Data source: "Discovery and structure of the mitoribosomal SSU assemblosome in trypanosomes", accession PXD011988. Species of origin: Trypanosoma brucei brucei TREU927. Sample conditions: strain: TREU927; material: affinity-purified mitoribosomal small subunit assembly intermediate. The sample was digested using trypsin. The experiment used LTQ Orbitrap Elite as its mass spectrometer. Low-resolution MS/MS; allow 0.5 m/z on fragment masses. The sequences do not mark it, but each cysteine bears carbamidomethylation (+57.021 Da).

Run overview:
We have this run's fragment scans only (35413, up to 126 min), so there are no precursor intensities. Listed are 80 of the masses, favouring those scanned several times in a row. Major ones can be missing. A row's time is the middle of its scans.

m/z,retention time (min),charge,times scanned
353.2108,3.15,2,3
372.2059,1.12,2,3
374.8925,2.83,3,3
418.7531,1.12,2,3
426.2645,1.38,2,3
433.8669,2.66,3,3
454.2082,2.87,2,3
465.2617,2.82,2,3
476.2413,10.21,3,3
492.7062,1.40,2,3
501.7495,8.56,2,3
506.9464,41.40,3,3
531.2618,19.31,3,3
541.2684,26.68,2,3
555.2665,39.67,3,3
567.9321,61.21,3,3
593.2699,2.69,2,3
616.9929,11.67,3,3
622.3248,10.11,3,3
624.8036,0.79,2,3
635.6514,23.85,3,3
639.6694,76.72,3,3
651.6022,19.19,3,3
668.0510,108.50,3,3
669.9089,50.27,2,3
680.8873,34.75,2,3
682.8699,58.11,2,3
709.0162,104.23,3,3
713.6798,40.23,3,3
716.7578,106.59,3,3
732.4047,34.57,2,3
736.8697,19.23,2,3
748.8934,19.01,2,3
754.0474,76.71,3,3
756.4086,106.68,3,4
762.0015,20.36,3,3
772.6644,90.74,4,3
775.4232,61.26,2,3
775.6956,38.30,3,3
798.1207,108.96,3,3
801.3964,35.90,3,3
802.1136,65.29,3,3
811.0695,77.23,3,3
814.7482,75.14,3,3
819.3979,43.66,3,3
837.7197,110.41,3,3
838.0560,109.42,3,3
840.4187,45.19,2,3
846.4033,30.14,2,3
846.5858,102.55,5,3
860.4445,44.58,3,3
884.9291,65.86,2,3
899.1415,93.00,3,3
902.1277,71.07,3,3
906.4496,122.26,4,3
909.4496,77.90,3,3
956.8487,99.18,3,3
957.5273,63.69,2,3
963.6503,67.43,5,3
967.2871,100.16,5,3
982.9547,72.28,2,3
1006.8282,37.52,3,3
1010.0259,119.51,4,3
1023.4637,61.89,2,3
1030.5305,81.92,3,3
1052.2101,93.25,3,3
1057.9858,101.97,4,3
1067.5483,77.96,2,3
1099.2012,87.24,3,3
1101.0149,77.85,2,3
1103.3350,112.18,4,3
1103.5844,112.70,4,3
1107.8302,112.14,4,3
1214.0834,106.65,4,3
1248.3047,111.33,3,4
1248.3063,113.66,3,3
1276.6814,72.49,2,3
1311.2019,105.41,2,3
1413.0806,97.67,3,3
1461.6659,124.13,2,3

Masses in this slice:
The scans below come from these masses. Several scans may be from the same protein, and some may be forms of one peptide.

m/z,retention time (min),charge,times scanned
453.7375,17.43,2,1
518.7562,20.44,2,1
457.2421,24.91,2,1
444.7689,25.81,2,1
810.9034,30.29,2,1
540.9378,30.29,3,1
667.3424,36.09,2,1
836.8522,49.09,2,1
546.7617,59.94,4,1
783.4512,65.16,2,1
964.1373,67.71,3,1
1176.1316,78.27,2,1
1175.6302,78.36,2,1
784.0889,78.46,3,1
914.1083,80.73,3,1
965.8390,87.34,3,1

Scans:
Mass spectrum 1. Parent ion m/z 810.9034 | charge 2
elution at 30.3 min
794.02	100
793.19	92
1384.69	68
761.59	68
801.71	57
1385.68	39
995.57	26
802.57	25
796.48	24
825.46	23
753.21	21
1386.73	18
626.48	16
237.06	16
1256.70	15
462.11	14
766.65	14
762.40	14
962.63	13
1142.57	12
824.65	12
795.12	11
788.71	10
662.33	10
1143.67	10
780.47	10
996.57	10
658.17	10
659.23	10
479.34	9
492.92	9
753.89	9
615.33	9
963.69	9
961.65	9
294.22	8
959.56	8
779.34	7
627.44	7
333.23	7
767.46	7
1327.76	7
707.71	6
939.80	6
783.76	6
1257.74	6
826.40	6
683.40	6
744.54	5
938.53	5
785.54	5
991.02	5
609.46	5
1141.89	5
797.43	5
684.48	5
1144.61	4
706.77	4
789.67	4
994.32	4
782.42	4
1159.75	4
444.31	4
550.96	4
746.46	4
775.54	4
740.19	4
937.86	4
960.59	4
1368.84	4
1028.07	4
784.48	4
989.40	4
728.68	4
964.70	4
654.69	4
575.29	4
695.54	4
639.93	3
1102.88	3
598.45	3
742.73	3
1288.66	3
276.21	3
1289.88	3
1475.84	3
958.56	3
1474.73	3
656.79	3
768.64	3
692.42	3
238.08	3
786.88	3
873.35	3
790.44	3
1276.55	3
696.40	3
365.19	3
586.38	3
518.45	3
What each peak is: 333.23 = y3+ +GEK; 575.29 = y5+ +IE; 662.33 = y6+ +S; 825.46 = y7+ +Y; 938.53 = y8+ +I; 995.57 = y9+ +G; 1142.57 = y10+ +F; 1256.70 = y11+ +N; 1384.69 = y13+ +GA; 761.59 = y14++ +H; 237.06 = b2+ +VH; 294.22 = b3+ +G; 365.19 = b4+ +A; 479.34 = b5+ +N; 626.48 = b6+ +F; 683.40 = b7+ +G; 796.48 = b8+ +I; 959.56 = b9+ +Y; 1159.75 = b11+ +SI; 1288.66 = b12+ +E; 1474.73 = b14+ +GE; 444.31 = y4-H2O+; 609.46 = b6-NH3+; 779.34 = b8-NH3+; 462.11 = y4+ or b5-NH3+; 801.71 = prec-H2O++; 627.44 = b6+ isotope; 797.43 = b8+ isotope; 826.40 = y7+ isotope; 960.59 = b9+ isotope; 996.57 = y9+ isotope; 1143.67 = y10+ isotope; 1257.74 = y11+ isotope; 1385.68 = y13+ isotope; 1475.84 = b14+ isotope
First choice: VHGANFGIYSIEGEK - 99%
Source protein: RNA-editing ligase 2, mitochondrial (REL2, P86924)

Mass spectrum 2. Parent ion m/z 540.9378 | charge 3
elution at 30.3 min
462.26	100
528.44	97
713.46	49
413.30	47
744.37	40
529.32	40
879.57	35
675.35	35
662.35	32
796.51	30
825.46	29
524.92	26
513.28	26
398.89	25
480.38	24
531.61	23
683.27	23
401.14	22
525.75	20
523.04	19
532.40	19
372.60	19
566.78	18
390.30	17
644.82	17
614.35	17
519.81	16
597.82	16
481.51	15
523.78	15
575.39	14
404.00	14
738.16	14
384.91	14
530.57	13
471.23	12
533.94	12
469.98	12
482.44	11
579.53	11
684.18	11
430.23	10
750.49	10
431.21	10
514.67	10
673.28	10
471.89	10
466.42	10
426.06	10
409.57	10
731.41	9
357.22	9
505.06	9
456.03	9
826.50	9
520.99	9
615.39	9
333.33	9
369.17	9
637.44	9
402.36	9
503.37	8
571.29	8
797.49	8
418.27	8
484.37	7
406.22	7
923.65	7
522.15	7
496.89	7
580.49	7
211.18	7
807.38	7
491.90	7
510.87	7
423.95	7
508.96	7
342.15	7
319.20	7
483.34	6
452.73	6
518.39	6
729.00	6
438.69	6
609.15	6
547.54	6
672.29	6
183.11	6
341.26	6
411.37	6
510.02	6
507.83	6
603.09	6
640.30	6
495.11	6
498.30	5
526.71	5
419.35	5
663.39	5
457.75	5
The same neutral mass as scan 1, at another charge and at about the same time. Recurring here: that scan's b7+, b8+, y5+, y6+ and y7+.
What each peak is: 462.26 = y4+; 575.39 = y5+ +I; 662.35 = y6+ +S; 825.46 = y7+ +Y; 413.30 = y7++; 469.98 = y8++ +I; 498.30 = y9++ +G; 183.11 = b4++; 683.27 = b7+ +NFG; 796.51 = b8+ +I; 398.89 = b8++; 480.38 = b9++ +Y; 523.78 = b10++ +S; 644.82 = b12++ +IE; 673.28 = b13++ +G; 738.16 = b14++ +E; 807.38 = y7-H2O+; 333.33 = y3+ or b7-H2O++; 663.39 = y6+ isotope; 684.18 = b7+ isotope; 797.49 = b8+ isotope; 826.50 = y7+ isotope
First choice: VHGANFGIYSIEGEK - 99%
Source protein: RNA-editing ligase 2, mitochondrial (REL2, P86924)

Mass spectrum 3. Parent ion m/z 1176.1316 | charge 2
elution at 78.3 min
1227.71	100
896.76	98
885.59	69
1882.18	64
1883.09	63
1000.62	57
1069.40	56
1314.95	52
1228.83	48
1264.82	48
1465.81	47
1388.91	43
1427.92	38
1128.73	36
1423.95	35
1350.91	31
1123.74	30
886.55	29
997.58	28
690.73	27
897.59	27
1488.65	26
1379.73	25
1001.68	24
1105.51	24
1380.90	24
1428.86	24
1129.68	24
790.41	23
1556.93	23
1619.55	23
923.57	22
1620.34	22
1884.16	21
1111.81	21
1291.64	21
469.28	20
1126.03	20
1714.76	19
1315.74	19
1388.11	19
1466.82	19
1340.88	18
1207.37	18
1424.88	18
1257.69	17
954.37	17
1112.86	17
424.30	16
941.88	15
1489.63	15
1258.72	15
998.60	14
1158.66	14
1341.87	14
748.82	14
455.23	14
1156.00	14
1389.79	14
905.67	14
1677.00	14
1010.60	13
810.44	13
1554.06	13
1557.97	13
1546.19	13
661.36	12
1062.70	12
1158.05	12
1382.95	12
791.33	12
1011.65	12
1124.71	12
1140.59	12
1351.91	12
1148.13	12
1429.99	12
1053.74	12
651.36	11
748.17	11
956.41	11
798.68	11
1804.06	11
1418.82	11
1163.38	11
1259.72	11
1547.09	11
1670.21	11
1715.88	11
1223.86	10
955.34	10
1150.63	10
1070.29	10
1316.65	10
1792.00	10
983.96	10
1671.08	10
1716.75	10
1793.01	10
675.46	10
What each peak is: 675.46 = y6+; 885.59 = y8+ +PI; 1000.62 = y9+ +D; 1128.73 = y10+ +Q; 1227.71 = y11+ +V; 1340.88 = y12+ +I; 1427.92 = y13+ +S; 1556.93 = y14+ +E; 1882.18 = y17+ +PDL; 469.28 = b5+; 923.57 = b9+; 1010.60 = b10+ +S; 1123.74 = b11+ +I; 1350.91 = b13+ +VQ; 1465.81 = b14+ +D; 1804.06 = b17+ +PIQ; 905.67 = b9-H2O+; 886.55 = y8+ isotope; 1001.68 = y9+ isotope; 1124.71 = b11+ isotope; 1129.68 = y10+ isotope; 1228.83 = y11+ isotope; 1341.87 = y12+ isotope; 1351.91 = b13+ isotope; 1428.86 = y13+ isotope; 1466.82 = b14+ isotope; 1557.97 = y14+ isotope; 1883.09 = y17+ isotope
First choice: AGVQLPDLESIVQDPIQLEASK via the M+1 peak - 98%
Source protein: RNA-editing ligase 2, mitochondrial (REL2, P86924)

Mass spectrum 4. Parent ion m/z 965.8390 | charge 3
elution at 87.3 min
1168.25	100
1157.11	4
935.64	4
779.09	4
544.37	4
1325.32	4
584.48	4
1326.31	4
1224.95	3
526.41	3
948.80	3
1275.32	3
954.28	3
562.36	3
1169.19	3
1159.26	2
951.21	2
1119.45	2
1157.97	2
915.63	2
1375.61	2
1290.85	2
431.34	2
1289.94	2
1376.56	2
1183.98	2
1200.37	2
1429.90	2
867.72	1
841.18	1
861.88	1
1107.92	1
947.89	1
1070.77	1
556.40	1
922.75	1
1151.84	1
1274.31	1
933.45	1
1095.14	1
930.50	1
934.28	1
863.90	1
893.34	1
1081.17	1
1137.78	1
What each peak is: 1119.45 = y21++; 1325.32 = y25++; 562.36 = b5+; 544.37 = b5-H2O+
First choice: FVTTIPPLVGMGNYPLTGNWAEGLVVK with a sodium ion in place of a proton (+21.982 Da); the site is not settled - 40% or another sequence or form - 60%
Source protein: RNA-editing ligase 2, mitochondrial (REL2, P86924), if the peptide is right

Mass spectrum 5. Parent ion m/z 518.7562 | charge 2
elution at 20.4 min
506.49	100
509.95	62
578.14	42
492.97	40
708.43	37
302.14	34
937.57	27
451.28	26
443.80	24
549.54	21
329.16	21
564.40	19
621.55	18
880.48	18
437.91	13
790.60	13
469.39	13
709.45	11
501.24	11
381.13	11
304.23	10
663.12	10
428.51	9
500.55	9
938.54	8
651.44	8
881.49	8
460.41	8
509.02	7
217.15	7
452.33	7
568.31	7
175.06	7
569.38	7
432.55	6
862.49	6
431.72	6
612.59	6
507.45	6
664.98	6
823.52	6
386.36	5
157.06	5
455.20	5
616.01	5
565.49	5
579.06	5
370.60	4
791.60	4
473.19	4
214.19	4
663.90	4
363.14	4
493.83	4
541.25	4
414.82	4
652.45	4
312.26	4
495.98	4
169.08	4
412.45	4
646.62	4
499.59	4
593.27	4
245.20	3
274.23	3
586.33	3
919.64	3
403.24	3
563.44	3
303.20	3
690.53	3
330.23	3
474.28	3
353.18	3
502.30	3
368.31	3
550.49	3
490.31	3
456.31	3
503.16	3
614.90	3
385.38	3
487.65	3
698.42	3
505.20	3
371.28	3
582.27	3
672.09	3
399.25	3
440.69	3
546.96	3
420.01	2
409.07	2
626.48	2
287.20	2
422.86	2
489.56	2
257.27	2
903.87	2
What each peak is: 304.23 = y2+ +ER; 451.28 = y3+ +F; 564.40 = y4+ +I; 651.44 = y5+ +S; 708.43 = y6+ +G; 823.52 = y7+ +D; 880.48 = y8+ +G; 937.57 = y9+ +G; 469.39 = y9++; 214.19 = b3+ +VGG; 329.16 = b4+ +D; 473.19 = b6+ +GS; 586.33 = b7+ +I; 287.20 = y2-NH3+; 455.20 = b6-H2O+; 568.31 = b7-H2O+; 509.95 = prec-H2O++; 452.33 = y3+ isotope; 565.49 = y4+ isotope; 652.45 = y5+ isotope; 709.45 = y6+ isotope; 881.49 = y8+ isotope; 938.54 = y9+ isotope
First choice: VGGDGSIFER - 99%
Source protein: RNA-editing ligase 2, mitochondrial (REL2, P86924)

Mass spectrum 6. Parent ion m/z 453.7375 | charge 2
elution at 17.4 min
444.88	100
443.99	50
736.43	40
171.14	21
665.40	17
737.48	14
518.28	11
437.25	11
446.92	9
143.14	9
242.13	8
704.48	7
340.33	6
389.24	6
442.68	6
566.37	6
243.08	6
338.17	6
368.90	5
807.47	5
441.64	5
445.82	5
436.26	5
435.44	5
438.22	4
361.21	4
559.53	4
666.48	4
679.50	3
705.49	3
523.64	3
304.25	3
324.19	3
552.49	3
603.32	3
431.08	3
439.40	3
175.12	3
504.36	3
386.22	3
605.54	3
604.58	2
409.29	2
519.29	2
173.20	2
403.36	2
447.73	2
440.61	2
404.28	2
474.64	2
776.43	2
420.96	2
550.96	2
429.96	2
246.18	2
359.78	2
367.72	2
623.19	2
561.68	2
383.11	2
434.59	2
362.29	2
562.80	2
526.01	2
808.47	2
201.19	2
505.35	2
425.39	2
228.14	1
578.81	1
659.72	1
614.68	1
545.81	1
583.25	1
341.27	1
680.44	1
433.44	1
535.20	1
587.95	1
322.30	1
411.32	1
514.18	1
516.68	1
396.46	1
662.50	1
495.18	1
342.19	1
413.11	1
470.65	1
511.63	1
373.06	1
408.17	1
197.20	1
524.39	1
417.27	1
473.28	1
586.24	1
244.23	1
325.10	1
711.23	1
What each peak is: 175.12 = y1+ +R; 304.25 = y2+ +E; 403.36 = y3+ +V; 518.28 = y4+ +D; 665.40 = y5+ +F; 736.43 = y6+ +A; 807.47 = y7+ +A; 171.14 = b2+ +VA; 242.13 = b3+ +A; 389.24 = b4+ +F; 504.36 = b5+ +D; 603.32 = b6+ +V; 386.22 = y3-NH3+; 143.14 = a2+; 361.21 = a4+; 444.88 = prec-H2O++; 519.29 = y4+ isotope; 666.48 = y5+ isotope; 737.48 = y6+ isotope; 808.47 = y7+ isotope
First choice: VAAFDVER - 99%
Source protein: RNA-editing ligase 2, mitochondrial (REL2, P86924)

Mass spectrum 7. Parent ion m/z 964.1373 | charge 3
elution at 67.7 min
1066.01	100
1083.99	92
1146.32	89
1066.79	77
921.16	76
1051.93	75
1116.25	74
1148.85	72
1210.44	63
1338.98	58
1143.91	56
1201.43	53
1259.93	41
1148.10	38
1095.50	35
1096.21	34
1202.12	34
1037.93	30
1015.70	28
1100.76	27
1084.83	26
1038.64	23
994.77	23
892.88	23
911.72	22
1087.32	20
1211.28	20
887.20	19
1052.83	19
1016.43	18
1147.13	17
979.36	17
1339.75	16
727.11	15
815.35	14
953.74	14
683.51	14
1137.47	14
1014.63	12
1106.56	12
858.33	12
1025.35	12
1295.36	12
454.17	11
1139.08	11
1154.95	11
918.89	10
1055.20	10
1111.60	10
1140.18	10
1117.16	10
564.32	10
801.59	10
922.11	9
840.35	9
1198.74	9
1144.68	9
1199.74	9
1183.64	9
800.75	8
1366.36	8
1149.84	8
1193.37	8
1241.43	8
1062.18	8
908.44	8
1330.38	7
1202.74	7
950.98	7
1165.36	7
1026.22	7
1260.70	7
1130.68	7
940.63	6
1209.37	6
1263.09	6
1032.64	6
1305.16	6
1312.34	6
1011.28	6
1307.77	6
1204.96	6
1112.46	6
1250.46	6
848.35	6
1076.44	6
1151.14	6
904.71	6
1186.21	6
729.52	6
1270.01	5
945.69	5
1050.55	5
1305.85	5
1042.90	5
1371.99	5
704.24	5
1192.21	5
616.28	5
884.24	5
What each peak is: 727.11 = y12++; 921.16 = y15++ +PQY; 1037.93 = y17++ +SF; 1095.50 = y18++ +D; 1146.32 = y19++ +T; 1210.44 = y20++ +Q; 1259.93 = y21++ +V; 840.35 = y21+++; 1295.36 = y22++ +A; 1338.98 = y23++ +S; 892.88 = y23+++; 1050.55 = b10+; 454.17 = b5-H2O+; 683.51 = y11++ or b7-H2O+; 994.77 = y16++ or b18++
First choice: TISAVQTDSFPQYSPDLHFYAFDIK - 98%
Source protein: RNA-editing ligase 2, mitochondrial (REL2, P86924)

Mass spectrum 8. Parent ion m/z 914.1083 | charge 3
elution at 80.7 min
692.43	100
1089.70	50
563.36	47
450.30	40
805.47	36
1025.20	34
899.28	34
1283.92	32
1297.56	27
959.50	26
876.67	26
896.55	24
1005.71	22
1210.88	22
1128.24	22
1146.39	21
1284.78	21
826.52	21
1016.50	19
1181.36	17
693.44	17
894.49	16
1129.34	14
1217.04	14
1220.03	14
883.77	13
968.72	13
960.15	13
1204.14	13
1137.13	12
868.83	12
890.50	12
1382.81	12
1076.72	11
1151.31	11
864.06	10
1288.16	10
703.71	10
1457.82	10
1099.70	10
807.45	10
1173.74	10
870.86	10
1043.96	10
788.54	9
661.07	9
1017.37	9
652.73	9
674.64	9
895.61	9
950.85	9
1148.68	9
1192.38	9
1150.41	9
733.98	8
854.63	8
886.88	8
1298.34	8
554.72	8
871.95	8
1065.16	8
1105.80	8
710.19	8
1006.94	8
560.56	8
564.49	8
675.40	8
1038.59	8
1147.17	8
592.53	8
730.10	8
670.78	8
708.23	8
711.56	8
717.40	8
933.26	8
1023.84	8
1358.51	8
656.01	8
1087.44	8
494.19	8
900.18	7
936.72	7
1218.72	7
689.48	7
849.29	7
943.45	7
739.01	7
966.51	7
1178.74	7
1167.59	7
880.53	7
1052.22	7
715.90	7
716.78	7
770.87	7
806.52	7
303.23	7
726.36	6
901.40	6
What each peak is: 303.23 = y2+ +QR; 450.30 = y3+ +F; 563.36 = y4+ +L; 692.43 = y5+ +E; 805.47 = y6+ +I; 876.67 = y7+ +A; 1005.71 = y8+ +E; 1382.81 = y11+ +VYD; 708.23 = b6+; 880.53 = b8+ +GD; 1358.51 = b12+; 1457.82 = b13+ +V; 968.72 = b17++; 1025.20 = b18++ +I; 1089.70 = b19++ +E; 1146.39 = b20++ +L; 1283.92 = b22++ +FQ; 959.50 = b17-H2O++; 1137.13 = b20-H2O++; 564.49 = y4+ isotope; 693.44 = y5+ isotope; 806.52 = y6+ isotope
First choice: YKETEGGDYTTLVYDEAIELFQR - 99%
Source protein: RNA-editing ligase 2, mitochondrial (REL2, P86924)

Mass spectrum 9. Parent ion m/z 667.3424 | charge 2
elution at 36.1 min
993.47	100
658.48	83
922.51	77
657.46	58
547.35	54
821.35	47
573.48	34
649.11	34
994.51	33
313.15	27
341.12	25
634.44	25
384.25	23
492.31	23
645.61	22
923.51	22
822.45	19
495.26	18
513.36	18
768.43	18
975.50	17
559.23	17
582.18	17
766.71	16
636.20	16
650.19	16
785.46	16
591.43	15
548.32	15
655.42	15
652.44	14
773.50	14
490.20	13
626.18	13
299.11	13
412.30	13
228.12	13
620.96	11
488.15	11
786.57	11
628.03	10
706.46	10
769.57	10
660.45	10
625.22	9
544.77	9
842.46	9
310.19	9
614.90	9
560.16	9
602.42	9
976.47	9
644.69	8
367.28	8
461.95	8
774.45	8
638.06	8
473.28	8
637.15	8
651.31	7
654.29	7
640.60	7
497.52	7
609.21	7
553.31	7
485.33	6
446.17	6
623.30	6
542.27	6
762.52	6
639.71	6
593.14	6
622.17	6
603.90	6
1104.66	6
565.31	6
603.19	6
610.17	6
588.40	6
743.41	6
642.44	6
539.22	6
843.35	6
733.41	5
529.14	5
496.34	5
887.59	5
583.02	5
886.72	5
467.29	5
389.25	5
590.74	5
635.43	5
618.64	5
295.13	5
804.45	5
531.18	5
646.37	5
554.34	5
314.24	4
What each peak is: 446.17 = y4+; 559.23 = y5+ +I; 706.46 = y6+ +M[+15.9949]; 821.35 = y7+ +D; 922.51 = y8+ +T; 299.11 = b3+ +NAL; 412.30 = b4+ +L; 513.36 = b5+ +T; 228.12 = y2-H2O+; 542.27 = y5-NH3+; 804.45 = y7-NH3+; 495.26 = b5-H2O+; 384.25 = a4+; 485.33 = a5+; 658.48 = prec-H2O++; 560.16 = y5+ isotope; 822.45 = y7+ isotope; 923.51 = y8+ isotope
First choice: NALLTDM[+15.9949]IAEAR - 85% or another sequence or form - 15%
Source protein: Uncharacterized protein (Tb07.27E10.380, Q57ZH4)

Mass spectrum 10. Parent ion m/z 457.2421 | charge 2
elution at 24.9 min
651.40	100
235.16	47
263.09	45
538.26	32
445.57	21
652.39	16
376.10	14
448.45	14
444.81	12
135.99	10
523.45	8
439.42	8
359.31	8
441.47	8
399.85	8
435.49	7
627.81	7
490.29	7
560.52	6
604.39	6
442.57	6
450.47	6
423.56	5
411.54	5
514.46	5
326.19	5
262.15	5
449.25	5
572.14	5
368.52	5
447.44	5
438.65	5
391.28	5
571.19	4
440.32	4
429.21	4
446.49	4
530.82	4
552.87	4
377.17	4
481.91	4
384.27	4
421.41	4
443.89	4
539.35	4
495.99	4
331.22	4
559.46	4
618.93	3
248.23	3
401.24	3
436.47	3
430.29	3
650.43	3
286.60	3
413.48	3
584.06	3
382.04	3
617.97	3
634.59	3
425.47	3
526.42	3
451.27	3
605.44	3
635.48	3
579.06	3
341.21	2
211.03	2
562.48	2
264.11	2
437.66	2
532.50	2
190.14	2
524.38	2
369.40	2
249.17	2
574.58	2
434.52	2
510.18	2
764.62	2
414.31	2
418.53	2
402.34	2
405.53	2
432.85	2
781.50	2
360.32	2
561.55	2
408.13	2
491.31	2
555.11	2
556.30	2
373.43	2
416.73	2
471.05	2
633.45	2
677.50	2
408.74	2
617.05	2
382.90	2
What each peak is: 262.15 = y2+ +SR; 391.28 = y3+ +E; 538.26 = y4+ +F; 651.40 = y5+ +I; 263.09 = b2+ +YV; 523.45 = b4+ +IF; 359.31 = b3-NH3+; 235.16 = a2+; 376.10 = b3+ or y6++; 448.45 = prec-H2O++; 360.32 = b3-NH3+ isotope; 524.38 = b4+ isotope; 539.35 = y4+ isotope
First choice: YVIFESR - 98%
Source protein: RNA-editing ligase 2, mitochondrial (REL2, P86924)

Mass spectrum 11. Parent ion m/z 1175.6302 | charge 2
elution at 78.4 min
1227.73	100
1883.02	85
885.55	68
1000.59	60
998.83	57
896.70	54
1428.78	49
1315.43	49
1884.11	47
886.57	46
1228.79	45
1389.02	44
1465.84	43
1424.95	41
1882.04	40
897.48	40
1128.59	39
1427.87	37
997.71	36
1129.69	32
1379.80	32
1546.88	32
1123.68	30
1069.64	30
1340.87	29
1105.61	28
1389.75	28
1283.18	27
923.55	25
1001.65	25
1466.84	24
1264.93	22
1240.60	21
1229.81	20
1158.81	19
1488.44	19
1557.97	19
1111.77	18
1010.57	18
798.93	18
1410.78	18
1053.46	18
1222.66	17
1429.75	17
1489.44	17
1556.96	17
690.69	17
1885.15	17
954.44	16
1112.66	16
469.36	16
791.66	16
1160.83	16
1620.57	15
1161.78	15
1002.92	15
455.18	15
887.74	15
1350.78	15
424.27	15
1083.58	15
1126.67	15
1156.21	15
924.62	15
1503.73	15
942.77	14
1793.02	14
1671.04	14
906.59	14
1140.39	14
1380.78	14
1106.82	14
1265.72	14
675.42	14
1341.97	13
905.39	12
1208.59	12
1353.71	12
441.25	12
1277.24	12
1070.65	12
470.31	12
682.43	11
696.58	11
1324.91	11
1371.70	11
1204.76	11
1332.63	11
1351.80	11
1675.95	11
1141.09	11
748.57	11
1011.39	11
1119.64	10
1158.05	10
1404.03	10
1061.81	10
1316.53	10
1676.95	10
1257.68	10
What each peak is: 675.42 = y6+; 885.55 = y8+ +PI; 1000.59 = y9+ +D; 1128.59 = y10+ +Q; 1227.73 = y11+ +V; 1340.87 = y12+ +I; 1427.87 = y13+ +S; 1556.96 = y14+ +E; 1882.04 = y17+ +PDL; 1140.39 = y21++; 469.36 = b5+; 923.55 = b9+; 1010.57 = b10+ +S; 1123.68 = b11+ +I; 1222.66 = b12+ +V; 1350.78 = b13+ +Q; 1465.84 = b14+ +D; 1675.95 = b16+ +PI; 1410.78 = y13-NH3+; 906.59 = b9-NH3+; 1105.61 = b11-H2O+; 1204.76 = b12-H2O+; 886.57 = y8+ isotope; 924.62 = b9+ isotope; 1001.65 = y9+ isotope; 1011.39 = b10+ isotope; 1129.69 = y10+ isotope; 1228.79 = y11+ isotope; 1341.97 = y12+ isotope; 1351.80 = b13+ isotope; 1466.84 = b14+ isotope; 1557.97 = y14+ isotope; 1676.95 = b16+ isotope
First choice: AGVQLPDLESIVQDPIQLEASK - 99%
Source protein: RNA-editing ligase 2, mitochondrial (REL2, P86924)

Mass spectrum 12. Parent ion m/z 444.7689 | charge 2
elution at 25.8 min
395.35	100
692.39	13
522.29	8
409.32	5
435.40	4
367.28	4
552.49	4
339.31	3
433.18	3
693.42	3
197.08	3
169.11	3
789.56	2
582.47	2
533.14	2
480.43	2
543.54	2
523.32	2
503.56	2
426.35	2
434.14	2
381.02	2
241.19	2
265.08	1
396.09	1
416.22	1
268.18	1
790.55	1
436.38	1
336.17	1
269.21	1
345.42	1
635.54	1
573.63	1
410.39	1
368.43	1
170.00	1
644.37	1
What each peak is: 409.32 = y3+ +YAR; 522.29 = y4+ +L; 692.39 = y6+ +GL; 789.56 = y7+ +P; 395.35 = y7++; 197.08 = b2+ +VP; 367.28 = b4+ +GL; 480.43 = b5+ +L; 169.11 = a2+; 339.31 = a4+; 368.43 = b4+ isotope; 410.39 = y3+ isotope; 523.32 = y4+ isotope; 693.42 = y6+ isotope; 790.55 = y7+ isotope
First choice: VPGLLYAR - 99%
Source protein: RNA-editing ligase 2, mitochondrial (REL2, P86924)

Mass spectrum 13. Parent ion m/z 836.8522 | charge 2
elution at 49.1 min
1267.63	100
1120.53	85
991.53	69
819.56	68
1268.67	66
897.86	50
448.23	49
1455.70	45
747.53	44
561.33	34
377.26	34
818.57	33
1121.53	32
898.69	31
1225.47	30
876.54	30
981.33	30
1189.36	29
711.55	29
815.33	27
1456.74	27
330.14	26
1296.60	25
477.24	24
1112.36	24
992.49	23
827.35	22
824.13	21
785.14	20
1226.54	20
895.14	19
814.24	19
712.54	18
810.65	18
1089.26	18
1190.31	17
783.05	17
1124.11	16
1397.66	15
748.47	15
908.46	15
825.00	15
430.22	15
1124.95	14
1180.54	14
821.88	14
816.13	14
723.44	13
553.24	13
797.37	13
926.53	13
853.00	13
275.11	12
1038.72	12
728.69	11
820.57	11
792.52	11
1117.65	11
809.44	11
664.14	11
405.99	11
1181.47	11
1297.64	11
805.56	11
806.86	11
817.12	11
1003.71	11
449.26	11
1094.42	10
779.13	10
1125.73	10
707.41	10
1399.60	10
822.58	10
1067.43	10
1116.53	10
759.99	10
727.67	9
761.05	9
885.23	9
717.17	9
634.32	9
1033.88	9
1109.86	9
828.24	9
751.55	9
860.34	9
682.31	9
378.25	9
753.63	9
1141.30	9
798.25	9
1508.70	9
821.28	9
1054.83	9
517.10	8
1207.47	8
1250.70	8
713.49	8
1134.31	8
What each peak is: 377.26 = y3+ +TEK; 448.23 = y4+ +A; 561.33 = y5+ +I; 747.53 = y6+ +W; 876.54 = y7+ +E; 991.53 = y8+ +D; 1120.53 = y9+ +E; 1267.63 = y10+ +F; 634.32 = y10++; 1455.70 = y12+ +GM; 275.11 = b3+ +GCG; 553.24 = b5+ +MF; 682.31 = b6+ +E; 797.37 = b7+ +D; 1112.36 = b9+ +EW; 1225.47 = b10+ +I; 1296.60 = b11+ +A; 1397.66 = b12+ +T; 1094.42 = b9-H2O+; 1207.47 = b10-H2O+; 1508.70 = b13-H2O+; 378.25 = y3+ isotope; 449.26 = y4+ isotope; 748.47 = y6+ isotope; 798.25 = b7+ isotope; 992.49 = y8+ isotope; 1121.53 = y9+ isotope; 1226.54 = b10+ isotope; 1268.67 = y10+ isotope; 1297.64 = b11+ isotope; 1456.74 = y12+ isotope
First choice: GCGMFEDEWIATEK - 99%
Source protein: RNA-editing ligase 2, mitochondrial (REL2, P86924)

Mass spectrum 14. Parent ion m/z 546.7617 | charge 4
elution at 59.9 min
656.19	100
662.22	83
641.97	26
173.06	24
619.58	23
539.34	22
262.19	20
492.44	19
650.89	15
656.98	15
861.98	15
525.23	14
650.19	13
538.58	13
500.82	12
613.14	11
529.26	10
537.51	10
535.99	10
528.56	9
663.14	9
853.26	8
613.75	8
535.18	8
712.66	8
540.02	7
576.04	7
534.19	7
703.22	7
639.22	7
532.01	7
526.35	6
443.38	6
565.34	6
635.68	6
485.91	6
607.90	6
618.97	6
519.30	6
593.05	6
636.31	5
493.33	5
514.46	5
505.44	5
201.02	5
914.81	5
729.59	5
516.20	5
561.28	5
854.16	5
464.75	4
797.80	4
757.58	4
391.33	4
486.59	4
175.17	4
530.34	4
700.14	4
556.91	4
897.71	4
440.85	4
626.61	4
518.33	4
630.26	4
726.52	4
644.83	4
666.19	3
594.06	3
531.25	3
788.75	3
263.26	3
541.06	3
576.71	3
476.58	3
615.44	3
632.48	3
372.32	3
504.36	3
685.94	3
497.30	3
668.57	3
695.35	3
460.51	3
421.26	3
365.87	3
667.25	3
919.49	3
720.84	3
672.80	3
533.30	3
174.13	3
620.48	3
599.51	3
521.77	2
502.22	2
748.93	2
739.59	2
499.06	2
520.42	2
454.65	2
What each peak is: 175.17 = y1+ +R; 662.22 = y18+++; 201.02 = b2+ +VT; 650.89 = b12++; 538.58 = b15+++ +SEP; 656.19 = y18-H2O+++; 641.97 = b12-H2O++; 173.06 = a2+
First choice: VTATDHNN[+0.9840]GCTKSEPVVTPR - 35% or LYEEECKNMSLHNFTLR - 25% or another sequence or form - 40%
Source protein: Uncharacterized protein (Tb07.27E10.380, Q57ZH4), if the peptide is right

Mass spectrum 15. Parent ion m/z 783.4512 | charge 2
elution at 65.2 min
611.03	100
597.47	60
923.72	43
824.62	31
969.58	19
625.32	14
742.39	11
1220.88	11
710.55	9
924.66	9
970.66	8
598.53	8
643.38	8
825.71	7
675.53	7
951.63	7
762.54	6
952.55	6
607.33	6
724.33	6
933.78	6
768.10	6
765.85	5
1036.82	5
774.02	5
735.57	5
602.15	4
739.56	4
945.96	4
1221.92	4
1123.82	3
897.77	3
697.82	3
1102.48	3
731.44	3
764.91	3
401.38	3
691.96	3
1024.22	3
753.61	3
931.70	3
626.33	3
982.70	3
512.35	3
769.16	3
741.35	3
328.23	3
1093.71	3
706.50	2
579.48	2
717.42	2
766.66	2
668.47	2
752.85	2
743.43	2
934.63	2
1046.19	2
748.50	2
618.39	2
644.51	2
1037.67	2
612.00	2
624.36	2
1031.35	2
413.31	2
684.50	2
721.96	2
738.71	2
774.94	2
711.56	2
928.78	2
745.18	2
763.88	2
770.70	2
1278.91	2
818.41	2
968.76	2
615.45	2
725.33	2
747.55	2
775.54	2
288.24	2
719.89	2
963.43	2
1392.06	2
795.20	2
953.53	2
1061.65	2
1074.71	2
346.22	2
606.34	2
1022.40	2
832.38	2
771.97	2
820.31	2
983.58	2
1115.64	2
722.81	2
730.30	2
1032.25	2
What each peak is: 401.38 = y3+ +LIR; 597.47 = y5+ +PV; 710.55 = y6+ +I; 824.62 = y7+ +N; 923.72 = y8+ +V; 1036.82 = y9+ +I; 1123.82 = y10+ +S; 1220.88 = y11+ +P; 611.03 = y11++; 675.53 = y12++ +E; 643.38 = b6+; 742.39 = b7+ +V; 969.58 = b9+ +NI; 579.48 = y5-H2O+; 328.23 = b3-H2O+; 512.35 = b5-H2O+; 625.32 = b6-H2O+; 724.33 = b7-H2O+; 951.63 = b9-H2O+; 598.53 = y5+ isotope; 644.51 = b6+ isotope; 711.56 = y6+ isotope; 725.33 = b7-H2O+ isotope; 743.43 = b7+ isotope; 825.71 = y7+ isotope; 924.66 = y8+ isotope; 970.66 = b9+ isotope; 1037.67 = y9+ isotope; 1221.92 = y11+ isotope
First choice: DTEPSIVNIPVLIR - 99%
Source protein: RNA-editing ligase 2, mitochondrial (REL2, P86924)

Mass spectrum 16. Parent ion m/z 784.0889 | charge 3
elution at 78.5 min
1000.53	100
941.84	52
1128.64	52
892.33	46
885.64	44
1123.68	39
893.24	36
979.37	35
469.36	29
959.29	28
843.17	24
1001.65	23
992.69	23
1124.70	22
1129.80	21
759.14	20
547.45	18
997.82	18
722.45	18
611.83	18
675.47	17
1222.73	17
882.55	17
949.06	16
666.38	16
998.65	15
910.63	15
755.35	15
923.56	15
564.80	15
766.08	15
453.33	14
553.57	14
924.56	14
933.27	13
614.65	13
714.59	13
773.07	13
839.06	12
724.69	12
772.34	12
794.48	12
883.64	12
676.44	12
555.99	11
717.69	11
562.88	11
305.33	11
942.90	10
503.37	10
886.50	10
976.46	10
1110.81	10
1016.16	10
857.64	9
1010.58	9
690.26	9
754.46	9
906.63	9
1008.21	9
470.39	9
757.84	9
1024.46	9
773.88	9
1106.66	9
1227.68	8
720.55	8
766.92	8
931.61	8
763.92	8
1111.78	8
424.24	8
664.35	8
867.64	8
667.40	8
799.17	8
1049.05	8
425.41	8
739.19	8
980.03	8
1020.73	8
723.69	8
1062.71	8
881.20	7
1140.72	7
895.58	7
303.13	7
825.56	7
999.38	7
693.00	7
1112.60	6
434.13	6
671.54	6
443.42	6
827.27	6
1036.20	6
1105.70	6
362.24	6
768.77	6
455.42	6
The same neutral mass as scan 11, at another charge and at about the same time. Shared peaks include scan 11's b10+, b11+, b12+, y6+, y8+, y9+, y10+ and y11+.
What each peak is: 305.33 = y3+ +ASK; 547.45 = y5+ +LE; 675.47 = y6+ +Q; 885.64 = y8+ +PI; 443.42 = y8++; 1000.53 = y9+ +D; 1128.64 = y10+ +Q; 1227.68 = y11+ +V; 614.65 = y11++; 714.59 = y13++ +SI; 941.84 = y17++; 469.36 = b5+; 794.48 = b8+ +PDL; 923.56 = b9+ +E; 1010.58 = b10+ +S; 1123.68 = b11+ +I; 1222.73 = b12+ +V; 611.83 = b12++; 959.29 = b18++; 867.64 = y8-H2O+; 664.35 = b7-NH3+; 1105.70 = b11-H2O+; 553.57 = b11-H2O++; 895.58 = a9+; 470.39 = b5+ isotope; 886.50 = y8+ isotope; 1001.65 = y9+ isotope; 1124.70 = b11+ isotope; 1129.80 = y10+ isotope
First choice: AGVQLPDLESIVQDPIQLEASK - 99%
Source protein: RNA-editing ligase 2, mitochondrial (REL2, P86924)

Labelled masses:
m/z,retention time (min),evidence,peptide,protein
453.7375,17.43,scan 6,VAAFDVER,REL2
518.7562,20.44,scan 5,VGGDGSIFER,REL2
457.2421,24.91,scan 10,YVIFESR,REL2
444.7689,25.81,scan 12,VPGLLYAR,REL2
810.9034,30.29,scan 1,VHGANFGIYSIEGEK,REL2
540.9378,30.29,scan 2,VHGANFGIYSIEGEK,REL2
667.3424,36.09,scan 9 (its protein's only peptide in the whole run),NALLTDM[+15.9949]IAEAR,Tb07.27E10.380 (rests on one peptide)
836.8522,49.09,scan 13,GCGMFEDEWIATEK,REL2
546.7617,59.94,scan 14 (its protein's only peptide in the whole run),VTATDHNN[+0.9840]GCTKSEPVVTPR (only a guess),"Tb07.27E10.380, if the peptide is right (rests on one peptide)"
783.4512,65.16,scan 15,DTEPSIVNIPVLIR,REL2
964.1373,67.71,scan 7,TISAVQTDSFPQYSPDLHFYAFDIK,REL2
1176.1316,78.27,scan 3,AGVQLPDLESIVQDPIQLEASK via the M+1 peak,REL2
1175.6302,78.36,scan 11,AGVQLPDLESIVQDPIQLEASK,REL2
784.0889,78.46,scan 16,AGVQLPDLESIVQDPIQLEASK,REL2
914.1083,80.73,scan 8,YKETEGGDYTTLVYDEAIELFQR,REL2
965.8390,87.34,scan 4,FVTTIPPLVGMGNYPLTGNWAEGLVVK with a sodium ion in place of a proton (+21.982 Da); the site is not settled (only a guess),"REL2, if the peptide is right"

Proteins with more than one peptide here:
- Scans 1, 2, 3, 5, 6, 7, 8, 10, 11, 12, 13, 15 and 16: 10 peptides of RNA-editing ligase 2, mitochondrial (REL2, P86924). These scans cover residues 18-27, 44-72, 152-207, 217-224, 302-323, 371-384 and 390-396 of its 416 residues. Scan 4 may belong here too.